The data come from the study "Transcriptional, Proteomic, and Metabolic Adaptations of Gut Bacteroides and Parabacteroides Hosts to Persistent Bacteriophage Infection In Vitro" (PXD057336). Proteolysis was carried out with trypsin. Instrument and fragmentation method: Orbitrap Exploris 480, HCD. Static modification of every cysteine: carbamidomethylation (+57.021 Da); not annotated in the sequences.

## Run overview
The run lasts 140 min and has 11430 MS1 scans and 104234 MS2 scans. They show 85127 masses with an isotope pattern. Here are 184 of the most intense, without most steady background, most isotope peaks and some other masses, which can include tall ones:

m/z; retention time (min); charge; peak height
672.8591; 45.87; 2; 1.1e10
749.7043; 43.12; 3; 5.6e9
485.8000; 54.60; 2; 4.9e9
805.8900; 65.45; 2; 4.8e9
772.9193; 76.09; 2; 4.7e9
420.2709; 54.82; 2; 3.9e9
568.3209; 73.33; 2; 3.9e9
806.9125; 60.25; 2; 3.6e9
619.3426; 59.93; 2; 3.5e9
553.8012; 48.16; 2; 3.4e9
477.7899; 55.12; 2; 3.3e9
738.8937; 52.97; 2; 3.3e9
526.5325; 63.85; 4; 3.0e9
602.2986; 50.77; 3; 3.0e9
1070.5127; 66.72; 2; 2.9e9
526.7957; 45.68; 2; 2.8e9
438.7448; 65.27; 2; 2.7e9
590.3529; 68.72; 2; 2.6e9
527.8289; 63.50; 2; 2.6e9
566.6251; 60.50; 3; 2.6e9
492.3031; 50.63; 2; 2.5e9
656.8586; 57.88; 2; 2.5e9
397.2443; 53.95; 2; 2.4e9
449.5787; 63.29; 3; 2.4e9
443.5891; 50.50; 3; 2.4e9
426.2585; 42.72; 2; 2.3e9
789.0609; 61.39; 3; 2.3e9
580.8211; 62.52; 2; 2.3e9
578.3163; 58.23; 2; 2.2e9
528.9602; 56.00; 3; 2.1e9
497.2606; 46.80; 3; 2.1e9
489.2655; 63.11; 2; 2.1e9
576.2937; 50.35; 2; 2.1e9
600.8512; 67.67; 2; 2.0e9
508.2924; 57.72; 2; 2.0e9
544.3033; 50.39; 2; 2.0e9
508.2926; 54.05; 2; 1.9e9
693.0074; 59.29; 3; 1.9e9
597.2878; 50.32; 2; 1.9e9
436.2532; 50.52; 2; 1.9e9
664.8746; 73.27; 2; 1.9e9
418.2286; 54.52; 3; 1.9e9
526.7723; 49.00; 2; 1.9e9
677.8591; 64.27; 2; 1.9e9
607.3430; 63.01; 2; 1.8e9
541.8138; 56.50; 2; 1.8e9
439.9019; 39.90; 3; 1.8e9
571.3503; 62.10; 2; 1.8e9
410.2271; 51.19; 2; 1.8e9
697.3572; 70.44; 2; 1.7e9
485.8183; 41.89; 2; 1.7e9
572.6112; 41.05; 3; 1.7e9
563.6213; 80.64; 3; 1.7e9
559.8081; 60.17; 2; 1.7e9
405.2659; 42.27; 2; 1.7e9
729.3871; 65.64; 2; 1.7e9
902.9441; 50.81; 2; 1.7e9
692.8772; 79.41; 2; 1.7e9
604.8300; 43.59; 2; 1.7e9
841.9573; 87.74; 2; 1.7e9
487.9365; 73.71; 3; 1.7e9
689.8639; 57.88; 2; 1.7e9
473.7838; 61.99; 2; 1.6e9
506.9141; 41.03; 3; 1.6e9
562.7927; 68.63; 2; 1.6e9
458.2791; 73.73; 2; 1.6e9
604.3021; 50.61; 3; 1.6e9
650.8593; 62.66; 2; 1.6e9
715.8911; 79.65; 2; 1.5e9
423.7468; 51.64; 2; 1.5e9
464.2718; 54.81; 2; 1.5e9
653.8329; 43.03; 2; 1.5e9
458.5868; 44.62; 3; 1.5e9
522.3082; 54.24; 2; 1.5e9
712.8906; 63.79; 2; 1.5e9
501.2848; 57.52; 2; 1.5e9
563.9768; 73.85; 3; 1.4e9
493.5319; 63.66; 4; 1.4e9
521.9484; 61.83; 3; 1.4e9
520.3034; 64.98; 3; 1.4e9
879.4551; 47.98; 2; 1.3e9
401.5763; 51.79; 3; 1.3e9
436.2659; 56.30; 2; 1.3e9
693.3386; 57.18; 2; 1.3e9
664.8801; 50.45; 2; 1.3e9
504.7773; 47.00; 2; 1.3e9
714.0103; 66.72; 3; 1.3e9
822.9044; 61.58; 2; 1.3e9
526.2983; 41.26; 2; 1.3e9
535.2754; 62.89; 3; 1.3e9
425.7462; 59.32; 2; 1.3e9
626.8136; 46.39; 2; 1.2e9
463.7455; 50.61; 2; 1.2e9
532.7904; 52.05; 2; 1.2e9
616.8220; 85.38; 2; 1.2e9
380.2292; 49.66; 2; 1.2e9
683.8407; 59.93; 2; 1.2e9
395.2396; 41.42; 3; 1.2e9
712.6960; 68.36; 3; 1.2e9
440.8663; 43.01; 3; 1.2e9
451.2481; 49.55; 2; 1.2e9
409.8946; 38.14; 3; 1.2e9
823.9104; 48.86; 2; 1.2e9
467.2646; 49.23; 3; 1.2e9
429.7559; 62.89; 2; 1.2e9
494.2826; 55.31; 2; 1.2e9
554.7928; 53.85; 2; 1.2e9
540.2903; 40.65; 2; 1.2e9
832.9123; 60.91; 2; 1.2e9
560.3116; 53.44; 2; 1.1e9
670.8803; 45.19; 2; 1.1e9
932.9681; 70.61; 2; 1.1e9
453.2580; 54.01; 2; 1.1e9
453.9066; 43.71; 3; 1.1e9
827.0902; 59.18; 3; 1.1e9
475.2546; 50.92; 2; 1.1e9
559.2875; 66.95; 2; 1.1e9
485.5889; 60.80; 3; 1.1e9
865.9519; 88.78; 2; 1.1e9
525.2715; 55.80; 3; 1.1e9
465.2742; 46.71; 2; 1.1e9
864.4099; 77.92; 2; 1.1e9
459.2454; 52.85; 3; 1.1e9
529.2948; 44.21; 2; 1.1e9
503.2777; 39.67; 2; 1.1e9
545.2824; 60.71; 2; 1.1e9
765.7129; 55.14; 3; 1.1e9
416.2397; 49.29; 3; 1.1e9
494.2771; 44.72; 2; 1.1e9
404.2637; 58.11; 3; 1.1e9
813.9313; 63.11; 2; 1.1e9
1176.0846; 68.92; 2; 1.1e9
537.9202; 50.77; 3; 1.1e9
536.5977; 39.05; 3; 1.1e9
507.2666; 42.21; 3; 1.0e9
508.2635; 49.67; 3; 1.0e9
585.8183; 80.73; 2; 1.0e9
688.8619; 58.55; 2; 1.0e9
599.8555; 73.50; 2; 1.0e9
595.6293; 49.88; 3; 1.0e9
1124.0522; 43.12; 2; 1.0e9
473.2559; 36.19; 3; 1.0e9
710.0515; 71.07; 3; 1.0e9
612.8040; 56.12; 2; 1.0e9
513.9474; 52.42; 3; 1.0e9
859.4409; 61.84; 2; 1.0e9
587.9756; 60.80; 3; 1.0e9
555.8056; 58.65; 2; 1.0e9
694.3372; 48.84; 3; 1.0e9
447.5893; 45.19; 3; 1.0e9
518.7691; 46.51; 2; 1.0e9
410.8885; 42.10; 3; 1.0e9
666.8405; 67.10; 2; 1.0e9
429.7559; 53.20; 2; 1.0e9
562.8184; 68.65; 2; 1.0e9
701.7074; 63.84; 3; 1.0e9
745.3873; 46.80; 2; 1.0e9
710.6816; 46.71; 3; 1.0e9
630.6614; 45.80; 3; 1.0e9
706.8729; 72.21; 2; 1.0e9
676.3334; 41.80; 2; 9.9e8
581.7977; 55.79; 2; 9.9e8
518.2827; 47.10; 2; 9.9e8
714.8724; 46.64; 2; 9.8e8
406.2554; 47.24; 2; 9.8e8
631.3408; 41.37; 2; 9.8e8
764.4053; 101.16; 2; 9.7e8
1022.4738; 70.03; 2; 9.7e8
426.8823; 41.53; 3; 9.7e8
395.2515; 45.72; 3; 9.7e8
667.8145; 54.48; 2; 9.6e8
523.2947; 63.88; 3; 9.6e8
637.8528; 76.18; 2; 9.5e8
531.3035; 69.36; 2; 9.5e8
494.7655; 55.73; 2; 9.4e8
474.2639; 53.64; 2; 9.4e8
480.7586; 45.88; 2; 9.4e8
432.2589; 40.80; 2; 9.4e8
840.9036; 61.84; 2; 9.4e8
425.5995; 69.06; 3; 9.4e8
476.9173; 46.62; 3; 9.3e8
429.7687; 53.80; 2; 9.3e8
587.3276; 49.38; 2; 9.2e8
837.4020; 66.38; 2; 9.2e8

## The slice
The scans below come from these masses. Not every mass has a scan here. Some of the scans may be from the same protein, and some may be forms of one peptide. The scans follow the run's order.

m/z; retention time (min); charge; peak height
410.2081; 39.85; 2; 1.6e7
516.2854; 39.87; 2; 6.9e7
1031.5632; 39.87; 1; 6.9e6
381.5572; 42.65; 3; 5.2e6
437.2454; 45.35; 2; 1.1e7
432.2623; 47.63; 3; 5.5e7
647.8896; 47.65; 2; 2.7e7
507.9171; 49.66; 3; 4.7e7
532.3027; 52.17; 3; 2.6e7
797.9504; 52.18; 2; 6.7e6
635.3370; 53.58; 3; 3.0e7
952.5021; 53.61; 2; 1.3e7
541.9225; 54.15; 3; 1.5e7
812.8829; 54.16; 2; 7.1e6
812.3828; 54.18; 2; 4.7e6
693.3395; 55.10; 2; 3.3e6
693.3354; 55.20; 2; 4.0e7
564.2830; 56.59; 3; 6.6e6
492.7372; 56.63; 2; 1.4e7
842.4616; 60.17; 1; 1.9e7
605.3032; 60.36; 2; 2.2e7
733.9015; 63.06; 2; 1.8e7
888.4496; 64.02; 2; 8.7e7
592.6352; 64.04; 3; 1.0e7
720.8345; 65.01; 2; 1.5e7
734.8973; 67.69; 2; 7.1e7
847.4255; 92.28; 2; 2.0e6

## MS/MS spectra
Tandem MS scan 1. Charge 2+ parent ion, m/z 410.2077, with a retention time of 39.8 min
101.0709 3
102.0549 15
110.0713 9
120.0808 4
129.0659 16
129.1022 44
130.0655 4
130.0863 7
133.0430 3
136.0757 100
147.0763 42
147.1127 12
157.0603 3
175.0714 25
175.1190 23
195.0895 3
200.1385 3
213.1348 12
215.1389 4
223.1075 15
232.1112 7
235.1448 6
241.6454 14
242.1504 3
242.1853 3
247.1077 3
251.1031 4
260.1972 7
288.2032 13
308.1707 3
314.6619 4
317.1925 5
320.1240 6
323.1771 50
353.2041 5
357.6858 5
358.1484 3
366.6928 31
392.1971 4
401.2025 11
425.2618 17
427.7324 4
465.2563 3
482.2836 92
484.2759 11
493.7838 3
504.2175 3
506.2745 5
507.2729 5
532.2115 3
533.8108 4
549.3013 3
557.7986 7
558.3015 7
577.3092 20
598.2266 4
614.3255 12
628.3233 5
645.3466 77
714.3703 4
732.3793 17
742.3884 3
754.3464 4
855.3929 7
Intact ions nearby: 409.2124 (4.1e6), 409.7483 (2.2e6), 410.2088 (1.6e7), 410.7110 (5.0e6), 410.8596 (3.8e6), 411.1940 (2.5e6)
What it could be: {"SSYGHIR": "99%"}
From: DNA topoisomerase 1 (topA, A0AB37MI84, Bacteroides intestinalis)
Identified fragments: 175.12 y1; 288.20 y2; 425.26 y3; 482.28 y4; 241.65 y4^2; 645.35 y5; 323.18 y5^2; 732.38 y6; 366.69 y6^2; 175.07 b2; 532.21 b5; 465.26 y4-17; 628.32 y5-17; 314.66 y5-17^2; 714.37 y6-18; 357.69 y6-18^2; 157.06 b2-18; 320.12 b3-18; 147.08 a2; 504.22 a5; 401.20 prec-18^2; 195.09 int. GH; 223.11 int. SY-28; 251.10 int. SY; 308.17 int. GHI; 358.15 int. YGH; 110.07 imm. H; 136.08 imm. Y

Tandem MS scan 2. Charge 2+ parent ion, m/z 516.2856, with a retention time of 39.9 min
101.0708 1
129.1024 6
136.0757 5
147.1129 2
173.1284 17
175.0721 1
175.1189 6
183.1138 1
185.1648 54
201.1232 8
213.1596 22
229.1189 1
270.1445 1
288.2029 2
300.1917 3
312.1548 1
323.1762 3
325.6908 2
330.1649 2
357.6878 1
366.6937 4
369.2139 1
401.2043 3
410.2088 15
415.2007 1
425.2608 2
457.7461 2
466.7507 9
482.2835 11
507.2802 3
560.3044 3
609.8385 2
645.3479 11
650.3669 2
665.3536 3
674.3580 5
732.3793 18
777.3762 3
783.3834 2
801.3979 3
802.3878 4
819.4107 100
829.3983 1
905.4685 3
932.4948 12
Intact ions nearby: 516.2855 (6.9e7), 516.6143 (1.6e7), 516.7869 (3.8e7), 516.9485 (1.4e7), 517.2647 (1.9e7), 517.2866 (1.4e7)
Against scan 1, the neutral mass is about 212.16 Da heavier. The two peak together, so the shorter may have broken off the longer in the ion source. Shared peaks include that scan's y1, y2, y3, y4, y5, y5^2, y6 and y6^2.
What it could be: {"VLSSYGHIR": "99%"}
From: DNA topoisomerase 1 (topA, A0AB37MI84, Bacteroides intestinalis)
Identified fragments: 175.12 y1; 288.20 y2; 425.26 y3; 482.28 y4; 645.35 y5; 323.18 y5^2; 732.38 y6; 366.69 y6^2; 819.41 y7; 410.21 y7^2; 932.49 y8; 466.75 y8^2; 213.16 b2; 300.19 b3; 357.69 y6-18^2; 801.40 y7-18; 802.39 y7-17; 401.20 y7-18^2; 457.75 y8-18^2; 369.21 b4-18; 185.16 a2; 507.28 prec-18^2; 173.13 int. LS-28; 175.07 int. SS; 183.11 int. LS-18; 201.12 int. LS; 136.08 imm. Y

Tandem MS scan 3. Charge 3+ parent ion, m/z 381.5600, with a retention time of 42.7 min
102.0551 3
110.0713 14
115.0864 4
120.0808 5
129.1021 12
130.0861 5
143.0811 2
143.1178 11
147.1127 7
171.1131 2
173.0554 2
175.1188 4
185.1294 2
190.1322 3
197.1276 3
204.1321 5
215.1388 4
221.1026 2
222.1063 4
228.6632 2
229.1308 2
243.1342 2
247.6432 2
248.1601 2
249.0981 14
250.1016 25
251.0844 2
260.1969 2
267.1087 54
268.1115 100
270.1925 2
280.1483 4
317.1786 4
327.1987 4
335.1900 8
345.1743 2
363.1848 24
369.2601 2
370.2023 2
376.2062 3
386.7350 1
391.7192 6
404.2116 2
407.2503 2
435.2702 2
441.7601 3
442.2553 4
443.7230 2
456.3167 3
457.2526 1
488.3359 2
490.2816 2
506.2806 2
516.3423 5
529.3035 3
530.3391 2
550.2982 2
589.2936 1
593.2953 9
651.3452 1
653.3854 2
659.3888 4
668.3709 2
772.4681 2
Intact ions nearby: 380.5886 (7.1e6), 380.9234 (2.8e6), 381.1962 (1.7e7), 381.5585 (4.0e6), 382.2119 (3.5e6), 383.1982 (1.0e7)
What it could be: {"RIVFHEITK": "90%"}
From: DNA topoisomerase 1 (topA, A0AB37MI84, Bacteroides intestinalis)
Identified fragments: 147.11 y1; 248.16 y2; 490.28 y4; 270.19 b2; 369.26 b3; 653.39 b5; 327.20 b5^2; 391.72 b6^2; 129.10 y1-18; 130.09 y1-17; 102.06 imm. E; 110.07 imm. H; 120.08 imm. F
Likely interfering peptide: RLHSTDFIR, 3+, precursor 382.21. Ions: 175.12 y1; 407.25 b3; 435.27 y3; 550.30 y4; 651.35 y5

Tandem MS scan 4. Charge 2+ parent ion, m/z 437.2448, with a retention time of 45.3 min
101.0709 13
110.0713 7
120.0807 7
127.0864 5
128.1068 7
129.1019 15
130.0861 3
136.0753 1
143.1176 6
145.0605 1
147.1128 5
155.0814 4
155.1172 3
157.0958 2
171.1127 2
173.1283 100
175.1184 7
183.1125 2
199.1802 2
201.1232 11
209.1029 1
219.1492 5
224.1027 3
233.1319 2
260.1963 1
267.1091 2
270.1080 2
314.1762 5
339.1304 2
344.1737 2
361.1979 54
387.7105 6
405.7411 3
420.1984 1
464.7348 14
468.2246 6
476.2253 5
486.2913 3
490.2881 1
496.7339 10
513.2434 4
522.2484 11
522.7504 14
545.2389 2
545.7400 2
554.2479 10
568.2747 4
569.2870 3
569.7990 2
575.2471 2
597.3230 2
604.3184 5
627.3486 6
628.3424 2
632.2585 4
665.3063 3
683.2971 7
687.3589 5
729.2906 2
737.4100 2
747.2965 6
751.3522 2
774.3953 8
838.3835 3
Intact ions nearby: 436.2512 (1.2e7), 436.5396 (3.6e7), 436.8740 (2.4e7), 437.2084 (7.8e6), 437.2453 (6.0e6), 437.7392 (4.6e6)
What it could be: {"VFHEITK": "80%"}
From: DNA topoisomerase 1 (topA, A0AB37MI84, Bacteroides intestinalis), if the peptide is right
Identified fragments: 147.11 y1; 490.29 y4; 627.35 y5; 314.18 y5^2; 387.71 y6^2; 513.24 b4; 129.10 y1-18; 130.09 y1-17; 219.15 a2; 110.07 imm. H; 120.08 imm. F

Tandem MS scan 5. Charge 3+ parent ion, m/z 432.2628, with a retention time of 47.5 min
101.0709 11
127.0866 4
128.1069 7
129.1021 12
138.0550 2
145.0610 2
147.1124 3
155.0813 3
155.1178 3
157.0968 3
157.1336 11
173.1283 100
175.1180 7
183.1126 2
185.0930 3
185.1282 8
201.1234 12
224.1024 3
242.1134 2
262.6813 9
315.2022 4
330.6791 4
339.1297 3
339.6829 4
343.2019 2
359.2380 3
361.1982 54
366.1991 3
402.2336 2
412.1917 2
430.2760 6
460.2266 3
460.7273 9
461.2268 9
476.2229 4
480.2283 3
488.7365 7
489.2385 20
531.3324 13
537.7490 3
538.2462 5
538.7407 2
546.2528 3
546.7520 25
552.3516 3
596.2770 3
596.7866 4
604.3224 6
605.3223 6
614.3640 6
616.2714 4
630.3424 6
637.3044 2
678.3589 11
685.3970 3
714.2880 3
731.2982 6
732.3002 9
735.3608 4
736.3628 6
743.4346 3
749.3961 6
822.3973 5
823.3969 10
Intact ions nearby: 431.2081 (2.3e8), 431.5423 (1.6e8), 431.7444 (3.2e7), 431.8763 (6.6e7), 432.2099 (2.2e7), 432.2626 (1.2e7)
What it could be: {"PKNLVIVESPAK": "90%"}
From: DNA topoisomerase 1 (topA, A0AB37MI84, Bacteroides intestinalis)
Identified fragments: 147.11 y1; 315.20 y3; 402.23 y4; 630.34 y6; 743.43 y7; 552.35 b5; 129.10 y1-18; 201.12 y2-17
Likely interfering peptide: LAM(ox)TAAIR, 2+, precursor 431.74. Ions: 175.12 y1; 185.13 b2; 359.24 y3; 430.28 y4; 678.36 y6; 749.40 y7

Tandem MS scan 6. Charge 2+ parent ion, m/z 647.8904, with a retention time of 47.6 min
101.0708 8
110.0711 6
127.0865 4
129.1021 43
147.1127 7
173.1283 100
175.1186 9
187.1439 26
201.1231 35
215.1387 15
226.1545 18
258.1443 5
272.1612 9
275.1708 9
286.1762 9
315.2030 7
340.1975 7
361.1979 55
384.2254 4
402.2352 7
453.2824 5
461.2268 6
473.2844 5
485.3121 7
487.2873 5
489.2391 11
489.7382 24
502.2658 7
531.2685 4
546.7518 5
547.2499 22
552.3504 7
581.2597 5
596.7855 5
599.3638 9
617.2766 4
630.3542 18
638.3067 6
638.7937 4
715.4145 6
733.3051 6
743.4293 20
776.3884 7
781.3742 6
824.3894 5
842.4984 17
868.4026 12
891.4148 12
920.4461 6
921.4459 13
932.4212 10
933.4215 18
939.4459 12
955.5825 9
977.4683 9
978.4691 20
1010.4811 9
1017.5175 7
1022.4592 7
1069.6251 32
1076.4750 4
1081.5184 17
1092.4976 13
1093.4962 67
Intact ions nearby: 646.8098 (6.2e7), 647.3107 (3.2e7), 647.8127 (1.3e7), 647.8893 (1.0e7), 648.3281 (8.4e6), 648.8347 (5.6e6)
Same neutral mass as scan 5, in a different charge state and at about the same time. Shared peaks include scan 5's b5, y1, y3, y4 and y7.
What it could be: {"PKNLVIVESPAK": "99%"}
From: DNA topoisomerase 1 (topA, A0AB37MI84, Bacteroides intestinalis)
Identified fragments: 147.11 y1; 315.20 y3; 402.24 y4; 743.43 y7; 842.50 y8; 955.58 y9; 1069.63 y10; 599.36 y11^2; 226.15 b2; 340.20 b3; 453.28 b4; 552.35 b5; 129.10 y1-18; 201.12 y2-17; 384.23 y4-18
Likely interfering peptide: TLAAASSLGM(ox)TEK, 2+, precursor 648.33. Ions: 215.14 b2; 286.18 b3; 581.26 y5; 781.37 y7; 868.40 y8; 939.45 y9; 1010.48 y10; 1081.52 y11

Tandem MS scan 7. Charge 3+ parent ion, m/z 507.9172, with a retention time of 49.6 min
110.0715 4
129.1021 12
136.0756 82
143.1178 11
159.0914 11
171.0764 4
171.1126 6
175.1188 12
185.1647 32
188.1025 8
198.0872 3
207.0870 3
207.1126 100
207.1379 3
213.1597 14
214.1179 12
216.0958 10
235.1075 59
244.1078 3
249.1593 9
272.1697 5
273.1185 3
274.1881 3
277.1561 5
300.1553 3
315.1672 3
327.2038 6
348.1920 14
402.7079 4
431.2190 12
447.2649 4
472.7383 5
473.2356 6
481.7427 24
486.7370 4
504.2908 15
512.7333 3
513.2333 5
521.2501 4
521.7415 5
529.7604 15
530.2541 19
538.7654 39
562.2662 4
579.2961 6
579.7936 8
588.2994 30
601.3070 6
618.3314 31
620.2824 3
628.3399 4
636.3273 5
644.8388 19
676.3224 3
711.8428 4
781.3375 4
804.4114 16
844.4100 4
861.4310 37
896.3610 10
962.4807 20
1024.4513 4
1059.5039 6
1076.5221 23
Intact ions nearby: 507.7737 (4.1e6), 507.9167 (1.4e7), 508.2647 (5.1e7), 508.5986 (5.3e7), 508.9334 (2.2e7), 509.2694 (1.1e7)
What it could be: {"VALDVKDGYCEPR": "99%"}
From: DUF2723 domain-containing protein (BILFYP9_03705, A0A6N2WQI2, Bacteroides intestinalis)
Identified fragments: 175.12 y1; 272.17 y2; 781.34 y6; 896.36 y7; 1024.45 y8; 512.73 y8^2; 562.27 y9^2; 676.32 y11^2; 711.84 y12^2; 171.11 b2; 472.74 b9-17^2; 143.12 a2; 136.08 imm. Y
Likely interfering peptide: AYLVNTGWNGSGKR, 3+, precursor 508.26. Ions: 235.11 b2; 348.19 b3; 447.26 b4; 504.29 y5; 618.33 y6; 804.41 y7; 861.43 y8; 962.48 y9; 1076.52 b10

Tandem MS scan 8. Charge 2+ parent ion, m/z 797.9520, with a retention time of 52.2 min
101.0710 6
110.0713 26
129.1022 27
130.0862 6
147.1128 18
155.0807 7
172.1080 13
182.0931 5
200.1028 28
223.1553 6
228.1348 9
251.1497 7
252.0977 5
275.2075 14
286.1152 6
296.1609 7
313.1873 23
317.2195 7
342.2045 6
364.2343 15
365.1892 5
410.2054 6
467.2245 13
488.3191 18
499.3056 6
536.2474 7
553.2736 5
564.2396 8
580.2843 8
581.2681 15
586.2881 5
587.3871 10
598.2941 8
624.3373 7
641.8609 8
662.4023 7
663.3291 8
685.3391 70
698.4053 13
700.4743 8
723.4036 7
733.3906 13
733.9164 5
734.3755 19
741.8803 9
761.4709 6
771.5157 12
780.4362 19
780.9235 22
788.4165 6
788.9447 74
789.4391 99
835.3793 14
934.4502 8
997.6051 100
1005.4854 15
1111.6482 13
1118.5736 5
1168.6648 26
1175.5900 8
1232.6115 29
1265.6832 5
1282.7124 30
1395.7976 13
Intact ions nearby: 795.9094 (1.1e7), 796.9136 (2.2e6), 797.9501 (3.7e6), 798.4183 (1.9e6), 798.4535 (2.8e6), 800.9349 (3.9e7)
What it could be: {"QALNGNPEALVNVKK": "99%"}
From: DUF2723 domain-containing protein (BILFYP9_03705, A0A6N2WQI2, Bacteroides intestinalis)
Identified fragments: 147.11 y1; 275.21 y2; 488.32 y4; 587.39 y5; 700.47 y6; 771.52 y7; 997.61 y9; 499.31 y9^2; 1111.65 y10; 1168.66 y11; 1282.71 y12; 641.86 y12^2; 1395.80 y13; 698.41 y13^2; 733.92 y14^2; 200.10 b2; 313.19 b3; 598.29 b6; 129.10 y1-18; 130.09 y1-17; 1265.68 y12-17; 182.09 b2-18; 296.16 b3-17; 410.21 b4-17; 467.22 b5-17; 580.28 b6-18; 581.27 b6-17; 101.07 a1; 172.11 a2; 788.94 prec-18^2; 789.44 prec-17^2; 228.13 int. LN; 286.12 int. NGN; 624.34 int. PEALVN
Likely interfering peptide: ILHGGLAVGDSGSDGIK, 2+, precursor 798.42. Ions: 317.22 y3; 364.23 b3; 662.40 b7; 663.33 y7; 761.47 b8; 835.38 y9; 934.45 y10; 1005.49 y11; 1118.57 y12; 1175.59 y13; 1232.61 y14

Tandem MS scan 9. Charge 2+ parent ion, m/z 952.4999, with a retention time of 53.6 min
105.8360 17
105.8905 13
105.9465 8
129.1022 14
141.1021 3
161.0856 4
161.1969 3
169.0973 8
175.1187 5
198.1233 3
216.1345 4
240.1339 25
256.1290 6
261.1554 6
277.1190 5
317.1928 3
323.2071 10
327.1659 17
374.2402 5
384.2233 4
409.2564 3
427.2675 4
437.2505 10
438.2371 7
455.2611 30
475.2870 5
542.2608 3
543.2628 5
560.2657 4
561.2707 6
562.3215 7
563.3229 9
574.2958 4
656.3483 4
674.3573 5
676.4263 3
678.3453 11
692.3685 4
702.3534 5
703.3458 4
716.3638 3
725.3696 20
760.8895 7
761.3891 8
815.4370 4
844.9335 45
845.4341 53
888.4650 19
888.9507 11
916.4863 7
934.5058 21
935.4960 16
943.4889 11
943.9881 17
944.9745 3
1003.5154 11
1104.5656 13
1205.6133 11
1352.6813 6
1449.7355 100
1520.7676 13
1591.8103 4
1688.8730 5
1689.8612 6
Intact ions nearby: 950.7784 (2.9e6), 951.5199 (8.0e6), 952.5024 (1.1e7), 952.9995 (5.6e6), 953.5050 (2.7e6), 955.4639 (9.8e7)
What it could be: {"KSPAAPFTTSTLQQEAAR": "99%"}
From: DNA topoisomerase 1 (topA, A0AB37MI84, Bacteroides intestinalis)
Identified fragments: 175.12 y1; 317.19 y3; 574.30 y5; 702.35 y6; 815.44 y7; 916.49 y8; 1003.52 y9; 1104.57 y10; 1205.61 y11; 1352.68 y12; 1449.74 y13; 725.37 y13^2; 1520.77 y14; 760.89 y14^2; 1591.81 y15; 1688.87 y16; 844.93 y16^2; 216.13 b2; 384.22 b4; 455.26 b5; 716.36 y13-18^2; 198.12 b2-18; 437.25 b5-18; 438.24 b5-17; 427.27 a5; 943.49 prec-18^2; 943.99 prec-17^2; 141.10 int. PA-28; 169.10 int. PA; 240.13 int. PAA; 256.13 int. SPA; 327.17 int. SPAA; 761.39 y14^2+i; 845.43 y16^2+i

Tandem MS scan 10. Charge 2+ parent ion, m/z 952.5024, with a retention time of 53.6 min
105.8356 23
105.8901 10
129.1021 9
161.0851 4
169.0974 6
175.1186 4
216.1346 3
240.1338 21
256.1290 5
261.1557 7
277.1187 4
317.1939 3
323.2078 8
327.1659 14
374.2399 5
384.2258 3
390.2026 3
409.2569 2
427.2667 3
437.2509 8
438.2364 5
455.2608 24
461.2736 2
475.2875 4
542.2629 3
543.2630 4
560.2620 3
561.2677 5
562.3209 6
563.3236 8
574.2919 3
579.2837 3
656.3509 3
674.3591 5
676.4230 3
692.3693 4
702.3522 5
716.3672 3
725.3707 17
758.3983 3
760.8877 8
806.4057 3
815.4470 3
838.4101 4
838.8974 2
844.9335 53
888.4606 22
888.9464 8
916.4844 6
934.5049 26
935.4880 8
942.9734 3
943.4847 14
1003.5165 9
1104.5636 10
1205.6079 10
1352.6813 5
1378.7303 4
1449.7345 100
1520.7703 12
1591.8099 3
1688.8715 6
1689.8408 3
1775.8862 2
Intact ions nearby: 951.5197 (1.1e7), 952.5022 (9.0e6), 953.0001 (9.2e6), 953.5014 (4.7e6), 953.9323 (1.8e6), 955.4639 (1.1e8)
The same precursor as scan 9 and at about the same time. The peaks in common include that scan's y12, y13, y13^2, y14, y14^2, y15, y16 and y16^2.
What it could be: {"KSPAAPFTTSTLQQEAAR": "90%"}
From: DNA topoisomerase 1 (topA, A0AB37MI84, Bacteroides intestinalis)
Identified fragments: 175.12 y1; 317.19 y3; 574.29 y5; 702.35 y6; 916.48 y8; 1003.52 y9; 1104.56 y10; 1205.61 y11; 1352.68 y12; 1449.73 y13; 725.37 y13^2; 1520.77 y14; 760.89 y14^2; 1591.81 y15; 1688.87 y16; 844.93 y16^2; 1775.89 y17; 216.13 b2; 384.23 b4; 455.26 b5; 716.37 y13-18^2; 437.25 b5-18; 438.24 b5-17; 427.27 a5; 943.48 prec-18^2; 169.10 int. PA; 240.13 int. PAA; 256.13 int. SPA; 327.17 int. SPAA

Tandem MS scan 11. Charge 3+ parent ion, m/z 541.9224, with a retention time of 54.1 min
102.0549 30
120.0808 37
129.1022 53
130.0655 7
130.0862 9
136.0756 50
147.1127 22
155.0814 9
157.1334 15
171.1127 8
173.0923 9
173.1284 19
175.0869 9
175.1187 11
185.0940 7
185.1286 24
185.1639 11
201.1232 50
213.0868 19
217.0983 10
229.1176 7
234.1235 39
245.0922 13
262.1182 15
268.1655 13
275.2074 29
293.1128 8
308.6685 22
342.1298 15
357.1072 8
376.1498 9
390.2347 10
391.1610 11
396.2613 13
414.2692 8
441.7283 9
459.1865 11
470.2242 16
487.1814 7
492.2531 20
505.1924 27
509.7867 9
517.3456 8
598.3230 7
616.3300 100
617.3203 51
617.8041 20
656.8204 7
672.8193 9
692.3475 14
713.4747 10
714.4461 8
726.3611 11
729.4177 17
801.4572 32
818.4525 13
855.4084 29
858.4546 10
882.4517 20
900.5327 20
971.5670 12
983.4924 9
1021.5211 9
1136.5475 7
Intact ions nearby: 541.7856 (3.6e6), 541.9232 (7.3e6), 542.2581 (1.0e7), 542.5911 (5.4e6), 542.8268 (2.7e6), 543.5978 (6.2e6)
What it could be: {"NFEPDYEIPEDKK": "99%"}
From: DNA topoisomerase 1 (topA, A0AB37MI84, Bacteroides intestinalis)
Identified fragments: 147.11 y1; 275.21 y2; 390.23 y3; 616.33 y5; 308.67 y5^2; 729.42 y6; 858.45 y7; 1021.52 y8; 1136.55 y9; 262.12 b2; 391.16 b3; 129.10 y1-18; 130.09 y1-17; 598.32 y5-18; 672.82 y11-18^2; 245.09 b2-17; 234.12 a2; 342.13 int. EPD; 376.15 int. PDY; 470.22 int. PEDK; 505.19 int. EPDY; 102.05 imm. E; 120.08 imm. F; 136.08 imm. Y

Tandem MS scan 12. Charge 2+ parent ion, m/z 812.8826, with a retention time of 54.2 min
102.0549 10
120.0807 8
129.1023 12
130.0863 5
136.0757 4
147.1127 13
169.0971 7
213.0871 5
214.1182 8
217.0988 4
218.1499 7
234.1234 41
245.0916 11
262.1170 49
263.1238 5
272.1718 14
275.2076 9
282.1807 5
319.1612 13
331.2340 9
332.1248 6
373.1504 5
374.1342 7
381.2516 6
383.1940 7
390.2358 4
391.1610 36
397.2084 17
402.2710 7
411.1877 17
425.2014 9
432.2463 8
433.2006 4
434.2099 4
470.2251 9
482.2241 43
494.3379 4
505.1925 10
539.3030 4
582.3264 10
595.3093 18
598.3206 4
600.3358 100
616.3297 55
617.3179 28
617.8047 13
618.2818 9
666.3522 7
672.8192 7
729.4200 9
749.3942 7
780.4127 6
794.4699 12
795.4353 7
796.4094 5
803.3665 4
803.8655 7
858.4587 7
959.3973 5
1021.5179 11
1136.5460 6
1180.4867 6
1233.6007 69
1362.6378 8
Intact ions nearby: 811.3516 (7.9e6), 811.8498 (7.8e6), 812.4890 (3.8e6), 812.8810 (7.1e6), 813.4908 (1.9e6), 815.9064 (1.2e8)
What it could be: {"NFEPDYEIPEDKK selected as M+1": "99%"}
From: DNA topoisomerase 1 (topA, A0AB37MI84, Bacteroides intestinalis)
Identified fragments: 147.11 y1; 275.21 y2; 390.24 y3; 616.33 y5; 729.42 y6; 858.46 y7; 1021.52 y8; 1136.55 y9; 1233.60 y10; 1362.64 y11; 262.12 b2; 391.16 b3; 129.10 y1-18; 130.09 y1-17; 598.32 y5-18; 672.82 y11-18^2; 245.09 b2-17; 373.15 b3-18; 374.13 b3-17; 234.12 a2; 803.37 prec-18^2; 803.87 prec-17^2; 213.09 int. PD; 470.23 int. PEDK; 505.19 int. EPDY; 102.05 imm. E; 120.08 imm. F; 136.08 imm. Y

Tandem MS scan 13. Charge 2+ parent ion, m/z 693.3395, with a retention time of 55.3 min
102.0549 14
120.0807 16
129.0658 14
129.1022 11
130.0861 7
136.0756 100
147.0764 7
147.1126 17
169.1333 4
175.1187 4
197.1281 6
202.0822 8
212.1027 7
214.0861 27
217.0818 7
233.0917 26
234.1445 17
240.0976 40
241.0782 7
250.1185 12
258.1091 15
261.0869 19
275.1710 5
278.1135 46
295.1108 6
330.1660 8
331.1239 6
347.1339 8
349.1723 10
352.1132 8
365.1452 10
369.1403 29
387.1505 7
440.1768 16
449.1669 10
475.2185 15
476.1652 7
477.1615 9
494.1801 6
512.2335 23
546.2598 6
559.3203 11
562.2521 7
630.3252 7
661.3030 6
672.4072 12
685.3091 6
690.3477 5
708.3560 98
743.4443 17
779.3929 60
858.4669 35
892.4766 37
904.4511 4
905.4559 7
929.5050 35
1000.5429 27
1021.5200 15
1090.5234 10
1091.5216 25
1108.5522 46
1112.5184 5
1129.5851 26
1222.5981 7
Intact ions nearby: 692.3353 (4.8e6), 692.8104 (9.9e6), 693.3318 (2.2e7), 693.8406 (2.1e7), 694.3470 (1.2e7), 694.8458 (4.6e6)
What it could be: {"YNSELAPVYDSK": "90%"}
From: DUF2723 domain-containing protein (BILFYP9_03705, A0A6N2WQI2, Bacteroides intestinalis)
Identified fragments: 147.11 y1; 234.14 y2; 349.17 y3; 512.23 y4; 708.36 y6; 779.39 y7; 892.48 y8; 1021.52 y9; 1108.55 y10; 1222.60 y11; 278.11 b2; 365.15 b3; 129.10 y1-18; 130.09 y1-17; 690.35 y6-18; 1091.52 y10-17; 261.09 b2-17; 347.13 b3-18; 477.16 b4-17; 250.12 a2; 169.13 int. PV-28; 197.13 int. PV; 202.08 int. NS; 217.08 int. SE; 330.17 int. SEL; 331.12 int. NSE; 475.22 int. PVYD; 562.25 int. PVYDS; 102.05 imm. E; 136.08 imm. Y
Likely interfering peptide: EQEAADALNNAIK, 2+, precursor 693.85. Ions: 258.11 b2; 387.15 b3; 559.32 y5; 672.41 y6; 743.44 y7; 858.47 y8; 929.51 y9; 1000.54 y10; 1129.59 y11

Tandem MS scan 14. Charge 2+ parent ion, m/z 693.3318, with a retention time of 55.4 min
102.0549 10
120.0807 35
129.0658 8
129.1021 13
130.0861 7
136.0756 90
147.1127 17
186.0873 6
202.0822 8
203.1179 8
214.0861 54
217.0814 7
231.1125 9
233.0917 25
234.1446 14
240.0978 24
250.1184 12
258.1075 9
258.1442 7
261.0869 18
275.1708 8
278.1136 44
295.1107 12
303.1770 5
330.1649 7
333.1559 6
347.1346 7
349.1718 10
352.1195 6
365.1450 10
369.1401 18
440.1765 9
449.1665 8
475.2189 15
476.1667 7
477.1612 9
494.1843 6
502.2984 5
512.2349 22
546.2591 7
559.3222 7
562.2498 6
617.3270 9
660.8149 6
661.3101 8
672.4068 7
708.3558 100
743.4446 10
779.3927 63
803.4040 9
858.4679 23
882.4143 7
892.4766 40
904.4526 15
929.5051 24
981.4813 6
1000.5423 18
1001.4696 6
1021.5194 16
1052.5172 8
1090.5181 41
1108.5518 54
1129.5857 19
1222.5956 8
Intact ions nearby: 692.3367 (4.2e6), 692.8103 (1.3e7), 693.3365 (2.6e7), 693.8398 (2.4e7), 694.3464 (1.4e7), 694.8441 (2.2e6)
The same precursor as scan 13 and at about the same time. The peaks in common include that scan's y3, y4, y6, y7, y8, y9, y10 and y11.
What it could be: {"YNSELAPVYDSK": "99%"}
From: DUF2723 domain-containing protein (BILFYP9_03705, A0A6N2WQI2, Bacteroides intestinalis)
Identified fragments: 147.11 y1; 234.14 y2; 349.17 y3; 512.23 y4; 708.36 y6; 779.39 y7; 892.48 y8; 1021.52 y9; 1108.55 y10; 1222.60 y11; 278.11 b2; 365.15 b3; 494.18 b4; 129.10 y1-18; 130.09 y1-17; 261.09 b2-17; 347.13 b3-18; 477.16 b4-17; 250.12 a2; 202.08 int. NS; 217.08 int. SE; 330.16 int. SEL; 475.22 int. PVYD; 562.25 int. PVYDS; 102.05 imm. E; 136.08 imm. Y
Likely interfering peptide: EQEAADALNNAIK, 2+, precursor 693.85. Ions: 258.11 b2; 559.32 y5; 672.41 y6; 743.44 y7; 858.47 y8; 929.51 y9; 1000.54 y10; 1129.59 y11

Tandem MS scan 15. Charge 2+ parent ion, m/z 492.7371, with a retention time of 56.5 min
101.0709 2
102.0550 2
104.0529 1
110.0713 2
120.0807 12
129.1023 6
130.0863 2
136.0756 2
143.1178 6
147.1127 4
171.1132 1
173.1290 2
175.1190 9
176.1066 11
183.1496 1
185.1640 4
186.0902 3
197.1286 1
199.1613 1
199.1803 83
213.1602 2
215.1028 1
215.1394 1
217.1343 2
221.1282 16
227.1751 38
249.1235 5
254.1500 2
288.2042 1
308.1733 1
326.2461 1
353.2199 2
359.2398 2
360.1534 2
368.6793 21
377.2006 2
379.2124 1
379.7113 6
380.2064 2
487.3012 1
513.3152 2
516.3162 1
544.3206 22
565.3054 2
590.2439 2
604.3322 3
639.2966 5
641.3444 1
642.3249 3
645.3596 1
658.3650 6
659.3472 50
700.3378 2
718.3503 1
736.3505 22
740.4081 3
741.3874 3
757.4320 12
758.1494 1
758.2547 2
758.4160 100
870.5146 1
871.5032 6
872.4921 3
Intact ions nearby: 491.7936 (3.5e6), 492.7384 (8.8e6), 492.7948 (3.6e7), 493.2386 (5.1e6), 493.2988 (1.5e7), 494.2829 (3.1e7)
What it could be: {"FTPFDTEK": "95%"}
From: DUF2723 domain-containing protein (BILFYP9_03705, A0A6N2WQI2, Bacteroides intestinalis)
Identified fragments: 147.11 y1; 377.20 y3; 639.30 y5; 736.35 y6; 368.68 y6^2; 249.12 b2; 129.10 y1-18; 130.09 y1-17; 221.13 a2; 102.06 imm. E; 120.08 imm. F
Likely interfering peptide: LIVNGQAIR, 2+, precursor 492.30. Ions: 175.12 y1; 227.18 b2; 288.20 y2; 326.25 b3; 359.24 y3; 487.30 y4; 544.32 y5; 658.37 y6; 757.43 y7; 870.51 y8

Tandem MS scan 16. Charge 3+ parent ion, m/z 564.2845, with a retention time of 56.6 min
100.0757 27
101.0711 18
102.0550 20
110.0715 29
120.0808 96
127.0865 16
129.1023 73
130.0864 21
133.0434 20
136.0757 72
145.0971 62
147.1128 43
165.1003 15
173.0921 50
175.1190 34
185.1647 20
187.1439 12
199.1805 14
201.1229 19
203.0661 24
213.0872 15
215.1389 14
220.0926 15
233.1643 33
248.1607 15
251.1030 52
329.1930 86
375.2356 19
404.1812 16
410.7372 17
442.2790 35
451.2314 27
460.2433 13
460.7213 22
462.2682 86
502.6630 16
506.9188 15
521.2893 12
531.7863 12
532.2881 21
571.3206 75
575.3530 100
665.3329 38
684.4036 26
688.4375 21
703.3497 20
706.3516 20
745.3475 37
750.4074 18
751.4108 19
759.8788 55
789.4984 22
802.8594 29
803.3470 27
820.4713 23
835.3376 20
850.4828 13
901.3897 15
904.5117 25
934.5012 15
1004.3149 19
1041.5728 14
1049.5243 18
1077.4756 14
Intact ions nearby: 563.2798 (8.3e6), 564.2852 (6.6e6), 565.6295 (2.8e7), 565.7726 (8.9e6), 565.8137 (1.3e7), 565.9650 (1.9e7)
What it could be: {"ATPDEKDSYIEIPGR": "90%"}
From: DUF2723 domain-containing protein (BILFYP9_03705, A0A6N2WQI2, Bacteroides intestinalis)
Identified fragments: 175.12 y1; 329.19 y3; 165.10 y3^2; 442.28 y4; 571.32 y5; 684.40 y6; 934.50 y8; 1049.52 y9; 759.88 y13^2; 506.92 y13^3; 173.09 b2; 145.10 a2; 102.06 imm. E; 136.08 imm. Y

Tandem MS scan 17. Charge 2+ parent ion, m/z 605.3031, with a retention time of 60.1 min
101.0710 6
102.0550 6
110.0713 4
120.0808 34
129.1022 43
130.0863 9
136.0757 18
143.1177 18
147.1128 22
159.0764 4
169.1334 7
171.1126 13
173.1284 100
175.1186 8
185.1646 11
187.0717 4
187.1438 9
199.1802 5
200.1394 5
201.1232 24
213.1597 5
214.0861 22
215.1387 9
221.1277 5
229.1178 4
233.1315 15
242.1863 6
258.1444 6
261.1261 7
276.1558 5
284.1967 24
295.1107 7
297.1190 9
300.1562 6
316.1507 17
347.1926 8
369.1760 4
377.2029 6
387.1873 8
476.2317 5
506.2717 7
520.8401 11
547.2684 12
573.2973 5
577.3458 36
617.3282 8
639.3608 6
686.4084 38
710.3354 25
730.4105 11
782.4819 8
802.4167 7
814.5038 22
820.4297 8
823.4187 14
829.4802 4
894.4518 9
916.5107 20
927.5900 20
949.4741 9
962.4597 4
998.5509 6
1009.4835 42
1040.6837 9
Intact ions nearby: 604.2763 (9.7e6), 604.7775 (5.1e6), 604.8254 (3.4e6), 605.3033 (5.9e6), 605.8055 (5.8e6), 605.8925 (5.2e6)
What it could be: {"SIDALYAEAEK": "99%"}
From: DUF2723 domain-containing protein (BILFYP9_03705, A0A6N2WQI2, Bacteroides intestinalis)
Identified fragments: 147.11 y1; 276.16 y2; 347.19 y3; 476.23 y4; 547.27 y5; 710.34 y6; 823.42 y7; 894.45 y8; 1009.48 y9; 201.12 b2; 316.15 b3; 387.19 b4; 129.10 y1-18; 130.09 y1-17; 258.14 y2-18; 369.18 b4-18; 173.13 a2; 300.16 int. IDA; 102.06 imm. E; 136.08 imm. Y
Likely interfering peptide: GIIIKPLVTEK, 2+, precursor 605.89. Ions: 171.11 b2; 284.20 b3; 377.20 y3; 686.41 y6; 814.50 y7; 927.59 y8

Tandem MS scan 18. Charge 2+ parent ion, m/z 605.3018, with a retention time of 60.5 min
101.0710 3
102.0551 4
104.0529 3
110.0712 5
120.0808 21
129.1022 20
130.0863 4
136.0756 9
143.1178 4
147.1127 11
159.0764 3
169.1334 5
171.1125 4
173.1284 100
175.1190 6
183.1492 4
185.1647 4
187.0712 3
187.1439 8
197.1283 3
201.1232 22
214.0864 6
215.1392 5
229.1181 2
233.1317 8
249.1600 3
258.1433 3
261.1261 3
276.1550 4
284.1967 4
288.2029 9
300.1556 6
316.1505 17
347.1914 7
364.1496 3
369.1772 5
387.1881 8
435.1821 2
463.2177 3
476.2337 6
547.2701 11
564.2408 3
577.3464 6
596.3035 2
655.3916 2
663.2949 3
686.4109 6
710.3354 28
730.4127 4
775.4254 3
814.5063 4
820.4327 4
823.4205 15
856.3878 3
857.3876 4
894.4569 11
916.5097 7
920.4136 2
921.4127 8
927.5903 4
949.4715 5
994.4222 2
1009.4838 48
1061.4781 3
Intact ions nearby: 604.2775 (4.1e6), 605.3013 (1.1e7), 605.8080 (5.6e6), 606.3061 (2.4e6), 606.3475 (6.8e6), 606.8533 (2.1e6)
The same precursor as scan 17 and at about the same time. Shared peaks include scan 17's y2, y3, y4, y5, y6, y7, y8 and y9.
What it could be: {"SIDALYAEAEK": "99%"}
From: DUF2723 domain-containing protein (BILFYP9_03705, A0A6N2WQI2, Bacteroides intestinalis)
Identified fragments: 147.11 y1; 276.16 y2; 347.19 y3; 476.23 y4; 547.27 y5; 710.34 y6; 823.42 y7; 894.46 y8; 1009.48 y9; 201.12 b2; 316.15 b3; 387.19 b4; 129.10 y1-18; 130.09 y1-17; 258.14 y2-18; 369.18 b4-18; 173.13 a2; 596.30 prec-18^2; 159.08 int. DA-28; 187.07 int. DA; 229.12 int. ID; 300.16 int. IDA; 364.15 int. YAE; 463.22 int. DALY; 102.06 imm. E; 136.08 imm. Y

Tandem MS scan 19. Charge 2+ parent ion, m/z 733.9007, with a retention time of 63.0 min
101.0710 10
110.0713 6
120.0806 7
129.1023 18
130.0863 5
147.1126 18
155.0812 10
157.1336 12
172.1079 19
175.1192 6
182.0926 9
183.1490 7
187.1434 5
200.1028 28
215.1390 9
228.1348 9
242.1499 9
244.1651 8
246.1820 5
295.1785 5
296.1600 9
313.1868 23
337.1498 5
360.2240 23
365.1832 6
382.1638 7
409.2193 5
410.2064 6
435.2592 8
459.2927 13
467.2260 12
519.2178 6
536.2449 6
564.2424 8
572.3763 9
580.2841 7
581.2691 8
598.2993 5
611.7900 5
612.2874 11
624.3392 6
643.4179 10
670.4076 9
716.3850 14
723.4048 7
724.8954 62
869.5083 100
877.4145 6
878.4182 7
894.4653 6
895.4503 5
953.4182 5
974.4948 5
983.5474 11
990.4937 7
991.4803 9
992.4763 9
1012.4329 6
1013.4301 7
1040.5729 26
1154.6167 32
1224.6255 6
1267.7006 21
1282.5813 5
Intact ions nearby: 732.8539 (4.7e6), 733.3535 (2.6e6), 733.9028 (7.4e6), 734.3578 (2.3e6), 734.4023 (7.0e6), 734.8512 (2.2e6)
Relative to scan 8, the neutral mass is about 128.10 Da lighter. Recurring here: that scan's b2, b3, b6 and y1. Shifted by that mass: scan 8's y4 to 360.22 (y3 here), y5 to 459.29 (y4 here), y6 to 572.38 (y5 here), y7 to 643.42 (y6 here), y9 to 869.51 (y8 here).
What it could be: {"QALNGNPEALVNVK": "99%"}
From: DUF2723 domain-containing protein (BILFYP9_03705, A0A6N2WQI2, Bacteroides intestinalis)
Identified fragments: 147.11 y1; 246.18 y2; 360.22 y3; 459.29 y4; 572.38 y5; 643.42 y6; 869.51 y8; 435.26 y8^2; 983.55 y9; 1040.57 y10; 1154.62 y11; 1267.70 y12; 200.10 b2; 313.19 b3; 598.30 b6; 129.10 y1-18; 130.09 y1-17; 182.09 b2-18; 295.18 b3-18; 296.16 b3-17; 409.22 b4-18; 410.21 b4-17; 467.23 b5-17; 580.28 b6-18; 581.27 b6-17; 877.41 b9-18; 990.49 b10-18; 991.48 b10-17; 101.07 a1; 172.11 a2; 724.90 prec-18^2; 228.13 int. LN; 624.34 int. PEALVN; 992.48 b10-17+i

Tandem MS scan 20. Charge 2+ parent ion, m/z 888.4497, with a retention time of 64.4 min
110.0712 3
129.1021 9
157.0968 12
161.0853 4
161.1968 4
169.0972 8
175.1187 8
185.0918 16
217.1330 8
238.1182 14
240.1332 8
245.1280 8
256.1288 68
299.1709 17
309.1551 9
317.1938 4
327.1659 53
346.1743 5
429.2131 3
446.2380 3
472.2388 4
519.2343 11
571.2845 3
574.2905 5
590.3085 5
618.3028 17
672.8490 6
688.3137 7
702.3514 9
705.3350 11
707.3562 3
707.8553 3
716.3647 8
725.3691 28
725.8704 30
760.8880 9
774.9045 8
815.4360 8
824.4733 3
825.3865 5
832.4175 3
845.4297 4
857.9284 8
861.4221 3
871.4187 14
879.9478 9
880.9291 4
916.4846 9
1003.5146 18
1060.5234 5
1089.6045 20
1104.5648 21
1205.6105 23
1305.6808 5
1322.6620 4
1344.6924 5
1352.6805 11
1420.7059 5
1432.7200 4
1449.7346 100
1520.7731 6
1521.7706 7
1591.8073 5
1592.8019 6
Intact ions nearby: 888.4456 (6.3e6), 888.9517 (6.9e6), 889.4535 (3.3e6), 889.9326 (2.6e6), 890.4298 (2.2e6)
Compared with scan 9, this peptide measures about 128.10 Da lighter. The peaks in common include scan 9's y10, y11, y12, y13, y13^2, y14, y14^2 and y15. Shifted by that mass: scan 9's b4 to 256.13 (b3 here), b5 to 327.17 (b4 here).
What it could be: {"SPAAPFTTSTLQQEAAR": "99%"}
From: DNA topoisomerase 1 (topA, A0AB37MI84, Bacteroides intestinalis)
Identified fragments: 175.12 y1; 317.19 y3; 446.24 y4; 574.29 y5; 702.35 y6; 815.44 y7; 916.48 y8; 1003.51 y9; 1104.56 y10; 1205.61 y11; 1352.68 y12; 1449.73 y13; 725.37 y13^2; 1520.77 y14; 760.89 y14^2; 1591.81 y15; 185.09 b2; 256.13 b3; 327.17 b4; 571.28 b6; 429.21 y4-17; 716.36 y13-18^2; 238.12 b3-18; 309.16 b4-18; 157.10 a2; 299.17 a4; 169.10 int. PA; 217.13 int. PF-28; 240.13 int. PAA; 245.13 int. PF; 346.17 int. PFT; 725.87 y13^2+i; 1521.77 y14+i; 1592.80 y15+i

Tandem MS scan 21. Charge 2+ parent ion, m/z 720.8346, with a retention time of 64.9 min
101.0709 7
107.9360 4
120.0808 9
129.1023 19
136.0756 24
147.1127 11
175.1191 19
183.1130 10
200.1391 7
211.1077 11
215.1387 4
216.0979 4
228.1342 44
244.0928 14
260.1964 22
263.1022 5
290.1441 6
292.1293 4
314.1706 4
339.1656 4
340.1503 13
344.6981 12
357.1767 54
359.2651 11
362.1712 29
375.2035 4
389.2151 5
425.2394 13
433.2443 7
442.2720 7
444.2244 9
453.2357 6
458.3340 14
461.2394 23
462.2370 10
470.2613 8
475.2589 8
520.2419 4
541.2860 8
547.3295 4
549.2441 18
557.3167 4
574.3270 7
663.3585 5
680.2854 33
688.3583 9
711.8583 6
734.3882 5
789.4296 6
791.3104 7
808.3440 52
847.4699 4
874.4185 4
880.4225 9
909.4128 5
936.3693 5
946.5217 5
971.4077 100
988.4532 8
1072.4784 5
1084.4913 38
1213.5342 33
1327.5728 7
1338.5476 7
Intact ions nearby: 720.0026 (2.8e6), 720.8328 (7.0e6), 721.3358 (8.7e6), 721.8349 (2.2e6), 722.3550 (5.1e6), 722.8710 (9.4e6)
What it could be: {"LNELYQMCVDR": "99%"}
From: DUF2723 domain-containing protein (BILFYP9_03705, A0A6N2WQI2, Bacteroides intestinalis)
Identified fragments: 175.12 y1; 290.14 y2; 389.22 y3; 549.24 y4; 680.29 y5; 808.34 y6; 971.41 y7; 1084.49 y8; 1213.53 y9; 1327.57 y10; 228.13 b2; 357.18 b3; 470.26 b4; 791.31 y6-17; 211.11 b2-17; 339.17 b3-18; 340.15 b3-17; 453.24 b4-17; 874.42 b7-18; 200.14 a2; 216.10 int. NE-28; 244.09 int. NE; 292.13 int. YQ; 520.24 int. NELY; 101.07 imm. Q; 136.08 imm. Y

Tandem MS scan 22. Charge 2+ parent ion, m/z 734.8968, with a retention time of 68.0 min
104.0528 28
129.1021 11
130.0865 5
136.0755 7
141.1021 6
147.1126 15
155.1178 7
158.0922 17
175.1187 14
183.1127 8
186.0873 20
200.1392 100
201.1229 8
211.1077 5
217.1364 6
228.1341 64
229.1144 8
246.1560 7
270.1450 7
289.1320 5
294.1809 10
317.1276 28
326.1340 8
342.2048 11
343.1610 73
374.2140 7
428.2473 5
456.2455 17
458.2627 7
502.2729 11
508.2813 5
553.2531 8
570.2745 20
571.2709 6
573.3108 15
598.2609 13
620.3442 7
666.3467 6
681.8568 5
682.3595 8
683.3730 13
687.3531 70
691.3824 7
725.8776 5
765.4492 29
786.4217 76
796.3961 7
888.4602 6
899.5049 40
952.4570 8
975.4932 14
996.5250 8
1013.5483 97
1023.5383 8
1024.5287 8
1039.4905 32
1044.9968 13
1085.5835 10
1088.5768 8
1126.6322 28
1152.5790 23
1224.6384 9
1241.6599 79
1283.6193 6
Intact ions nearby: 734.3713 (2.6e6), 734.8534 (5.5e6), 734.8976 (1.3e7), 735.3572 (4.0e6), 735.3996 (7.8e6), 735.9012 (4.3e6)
What it could be: {"NIDINLVNAQQAR": "75%", "NIDLNLVNAQQAR": "25%"}
Mass alone cannot separate the I and L versions.
From: DNA topoisomerase 1 (topA, A0AB37MI84, Bacteroides intestinalis)
Identified fragments, taking the likeliest candidate: 175.12 y1; 246.16 y2; 374.21 y3; 502.27 y4; 573.31 y5; 687.35 y6; 786.42 y7; 899.50 y8; 1013.55 y9; 1126.63 y10; 1241.66 y11; 228.13 b2; 343.16 b3; 456.25 b4; 683.37 b6; 158.09 y1-17; 996.53 y9-17; 1224.64 y11-17; 211.11 b2-17; 326.13 b3-17; 666.35 b6-17; 200.14 a2; 428.25 a4; 342.20 int. IDI
Likely interfering peptide: NAMLSNM(ox)ACSLIK, 2+, precursor 734.85. Ions: 147.11 y1; 186.09 b2; 317.13 b3; 620.34 y5; 691.38 y6; 952.46 y8; 1039.49 y9; 1152.58 y10; 1283.62 y11

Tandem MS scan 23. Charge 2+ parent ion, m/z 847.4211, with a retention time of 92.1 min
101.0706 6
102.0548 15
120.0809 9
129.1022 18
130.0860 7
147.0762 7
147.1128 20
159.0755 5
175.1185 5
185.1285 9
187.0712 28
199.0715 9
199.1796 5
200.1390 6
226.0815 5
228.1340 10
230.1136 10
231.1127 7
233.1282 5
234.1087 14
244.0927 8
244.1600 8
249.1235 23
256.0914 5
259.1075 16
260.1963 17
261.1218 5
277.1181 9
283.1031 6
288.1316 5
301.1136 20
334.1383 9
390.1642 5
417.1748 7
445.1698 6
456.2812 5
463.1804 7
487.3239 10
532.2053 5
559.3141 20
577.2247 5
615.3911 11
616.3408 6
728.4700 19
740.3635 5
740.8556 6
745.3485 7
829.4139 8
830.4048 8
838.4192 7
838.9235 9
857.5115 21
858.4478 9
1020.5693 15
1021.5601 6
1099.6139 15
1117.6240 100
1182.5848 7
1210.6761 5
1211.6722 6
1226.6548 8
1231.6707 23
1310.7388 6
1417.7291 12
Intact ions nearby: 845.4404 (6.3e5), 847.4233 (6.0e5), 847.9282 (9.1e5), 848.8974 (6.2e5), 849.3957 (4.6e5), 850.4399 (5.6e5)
What it could be: {"EFGENPYELQNILK": "90%"}
From: DUF2723 domain-containing protein (BILFYP9_03705, A0A6N2WQI2, Bacteroides intestinalis)
Identified fragments: 147.11 y1; 260.20 y2; 487.32 y4; 615.39 y5; 728.47 y6; 857.51 y7; 1020.57 y8; 1117.62 y9; 559.31 y9^2; 1231.67 y10; 616.34 y10^2; 1417.73 y12; 277.12 b2; 334.14 b3; 463.18 b4; 577.22 b5; 129.10 y1-18; 130.09 y1-17; 1099.61 y9-18; 259.11 b2-18; 445.17 b4-18; 102.05 a1; 249.12 a2; 838.42 prec-18^2; 838.92 prec-17^2; 159.08 int. GE-28; 187.07 int. GE; 200.14 int. NI-28; 226.08 int. EN-18; 228.13 int. NI; 233.13 int. PY-28; 244.09 int. EN; 261.12 int. PY; 283.10 int. GEN-18; 301.11 int. GEN; 390.16 int. PYE; 745.35 int. PYELQN; 101.07 imm. Q; 120.08 imm. F

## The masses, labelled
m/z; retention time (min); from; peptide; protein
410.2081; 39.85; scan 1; SSYGHIR; topA
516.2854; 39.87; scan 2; VLSSYGHIR; topA
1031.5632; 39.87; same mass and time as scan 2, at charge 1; VLSSYGHIR; topA
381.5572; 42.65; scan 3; RIVFHEITK; topA
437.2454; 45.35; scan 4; VFHEITK (uncertain); topA, if the peptide is right
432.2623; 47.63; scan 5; PKNLVIVESPAK; topA
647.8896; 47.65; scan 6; PKNLVIVESPAK; topA
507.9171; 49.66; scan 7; VALDVKDGYCEPR; DUF2723 domain-containing protein (A0A6N2WQI2)
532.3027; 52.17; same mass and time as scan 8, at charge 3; QALNGNPEALVNVKK; DUF2723 domain-containing protein (A0A6N2WQI2)
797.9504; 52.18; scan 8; QALNGNPEALVNVKK; DUF2723 domain-containing protein (A0A6N2WQI2)
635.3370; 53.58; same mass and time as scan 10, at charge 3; KSPAAPFTTSTLQQEAAR; topA
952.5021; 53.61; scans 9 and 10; KSPAAPFTTSTLQQEAAR; topA
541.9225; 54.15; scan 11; NFEPDYEIPEDKK; topA
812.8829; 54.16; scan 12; NFEPDYEIPEDKK selected as M+1; topA
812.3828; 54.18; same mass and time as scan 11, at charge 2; NFEPDYEIPEDKK; topA
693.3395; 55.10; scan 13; YNSELAPVYDSK; DUF2723 domain-containing protein (A0A6N2WQI2)
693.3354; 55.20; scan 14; YNSELAPVYDSK; DUF2723 domain-containing protein (A0A6N2WQI2)
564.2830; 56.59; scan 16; ATPDEKDSYIEIPGR; DUF2723 domain-containing protein (A0A6N2WQI2)
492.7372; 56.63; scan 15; FTPFDTEK; DUF2723 domain-containing protein (A0A6N2WQI2)
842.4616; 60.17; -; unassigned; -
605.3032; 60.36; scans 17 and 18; SIDALYAEAEK; DUF2723 domain-containing protein (A0A6N2WQI2)
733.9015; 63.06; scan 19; QALNGNPEALVNVK; DUF2723 domain-containing protein (A0A6N2WQI2)
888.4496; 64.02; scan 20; SPAAPFTTSTLQQEAAR; topA
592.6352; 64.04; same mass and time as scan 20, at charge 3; SPAAPFTTSTLQQEAAR; topA
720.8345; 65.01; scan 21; LNELYQMCVDR; DUF2723 domain-containing protein (A0A6N2WQI2)
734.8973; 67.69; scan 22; NIDINLVNAQQAR (I or L uncertain); topA
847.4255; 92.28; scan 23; EFGENPYELQNILK; DUF2723 domain-containing protein (A0A6N2WQI2)

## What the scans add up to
- Scans 1, 2, 3, 5, 6, 9, 10, 11, 12, 20 and 22: 8 peptides of DNA topoisomerase 1 (topA, A0AB37MI84, Bacteroides intestinalis). These scans cover residues 2-13, 27-35, 49-61, 107-115, 127-139 and 247-264 of its 785 residues. Scan 4 may belong here too.
- Scans 7, 8, 13, 14, 15, 16, 17, 18, 19, 21 and 23: 9 peptides of DUF2723 domain-containing protein (BILFYP9_03705, A0A6N2WQI2, Bacteroides intestinalis). These scans cover residues 411-423, 437-451, 792-831, 931-938 and 1090-1112 of its 1114 residues.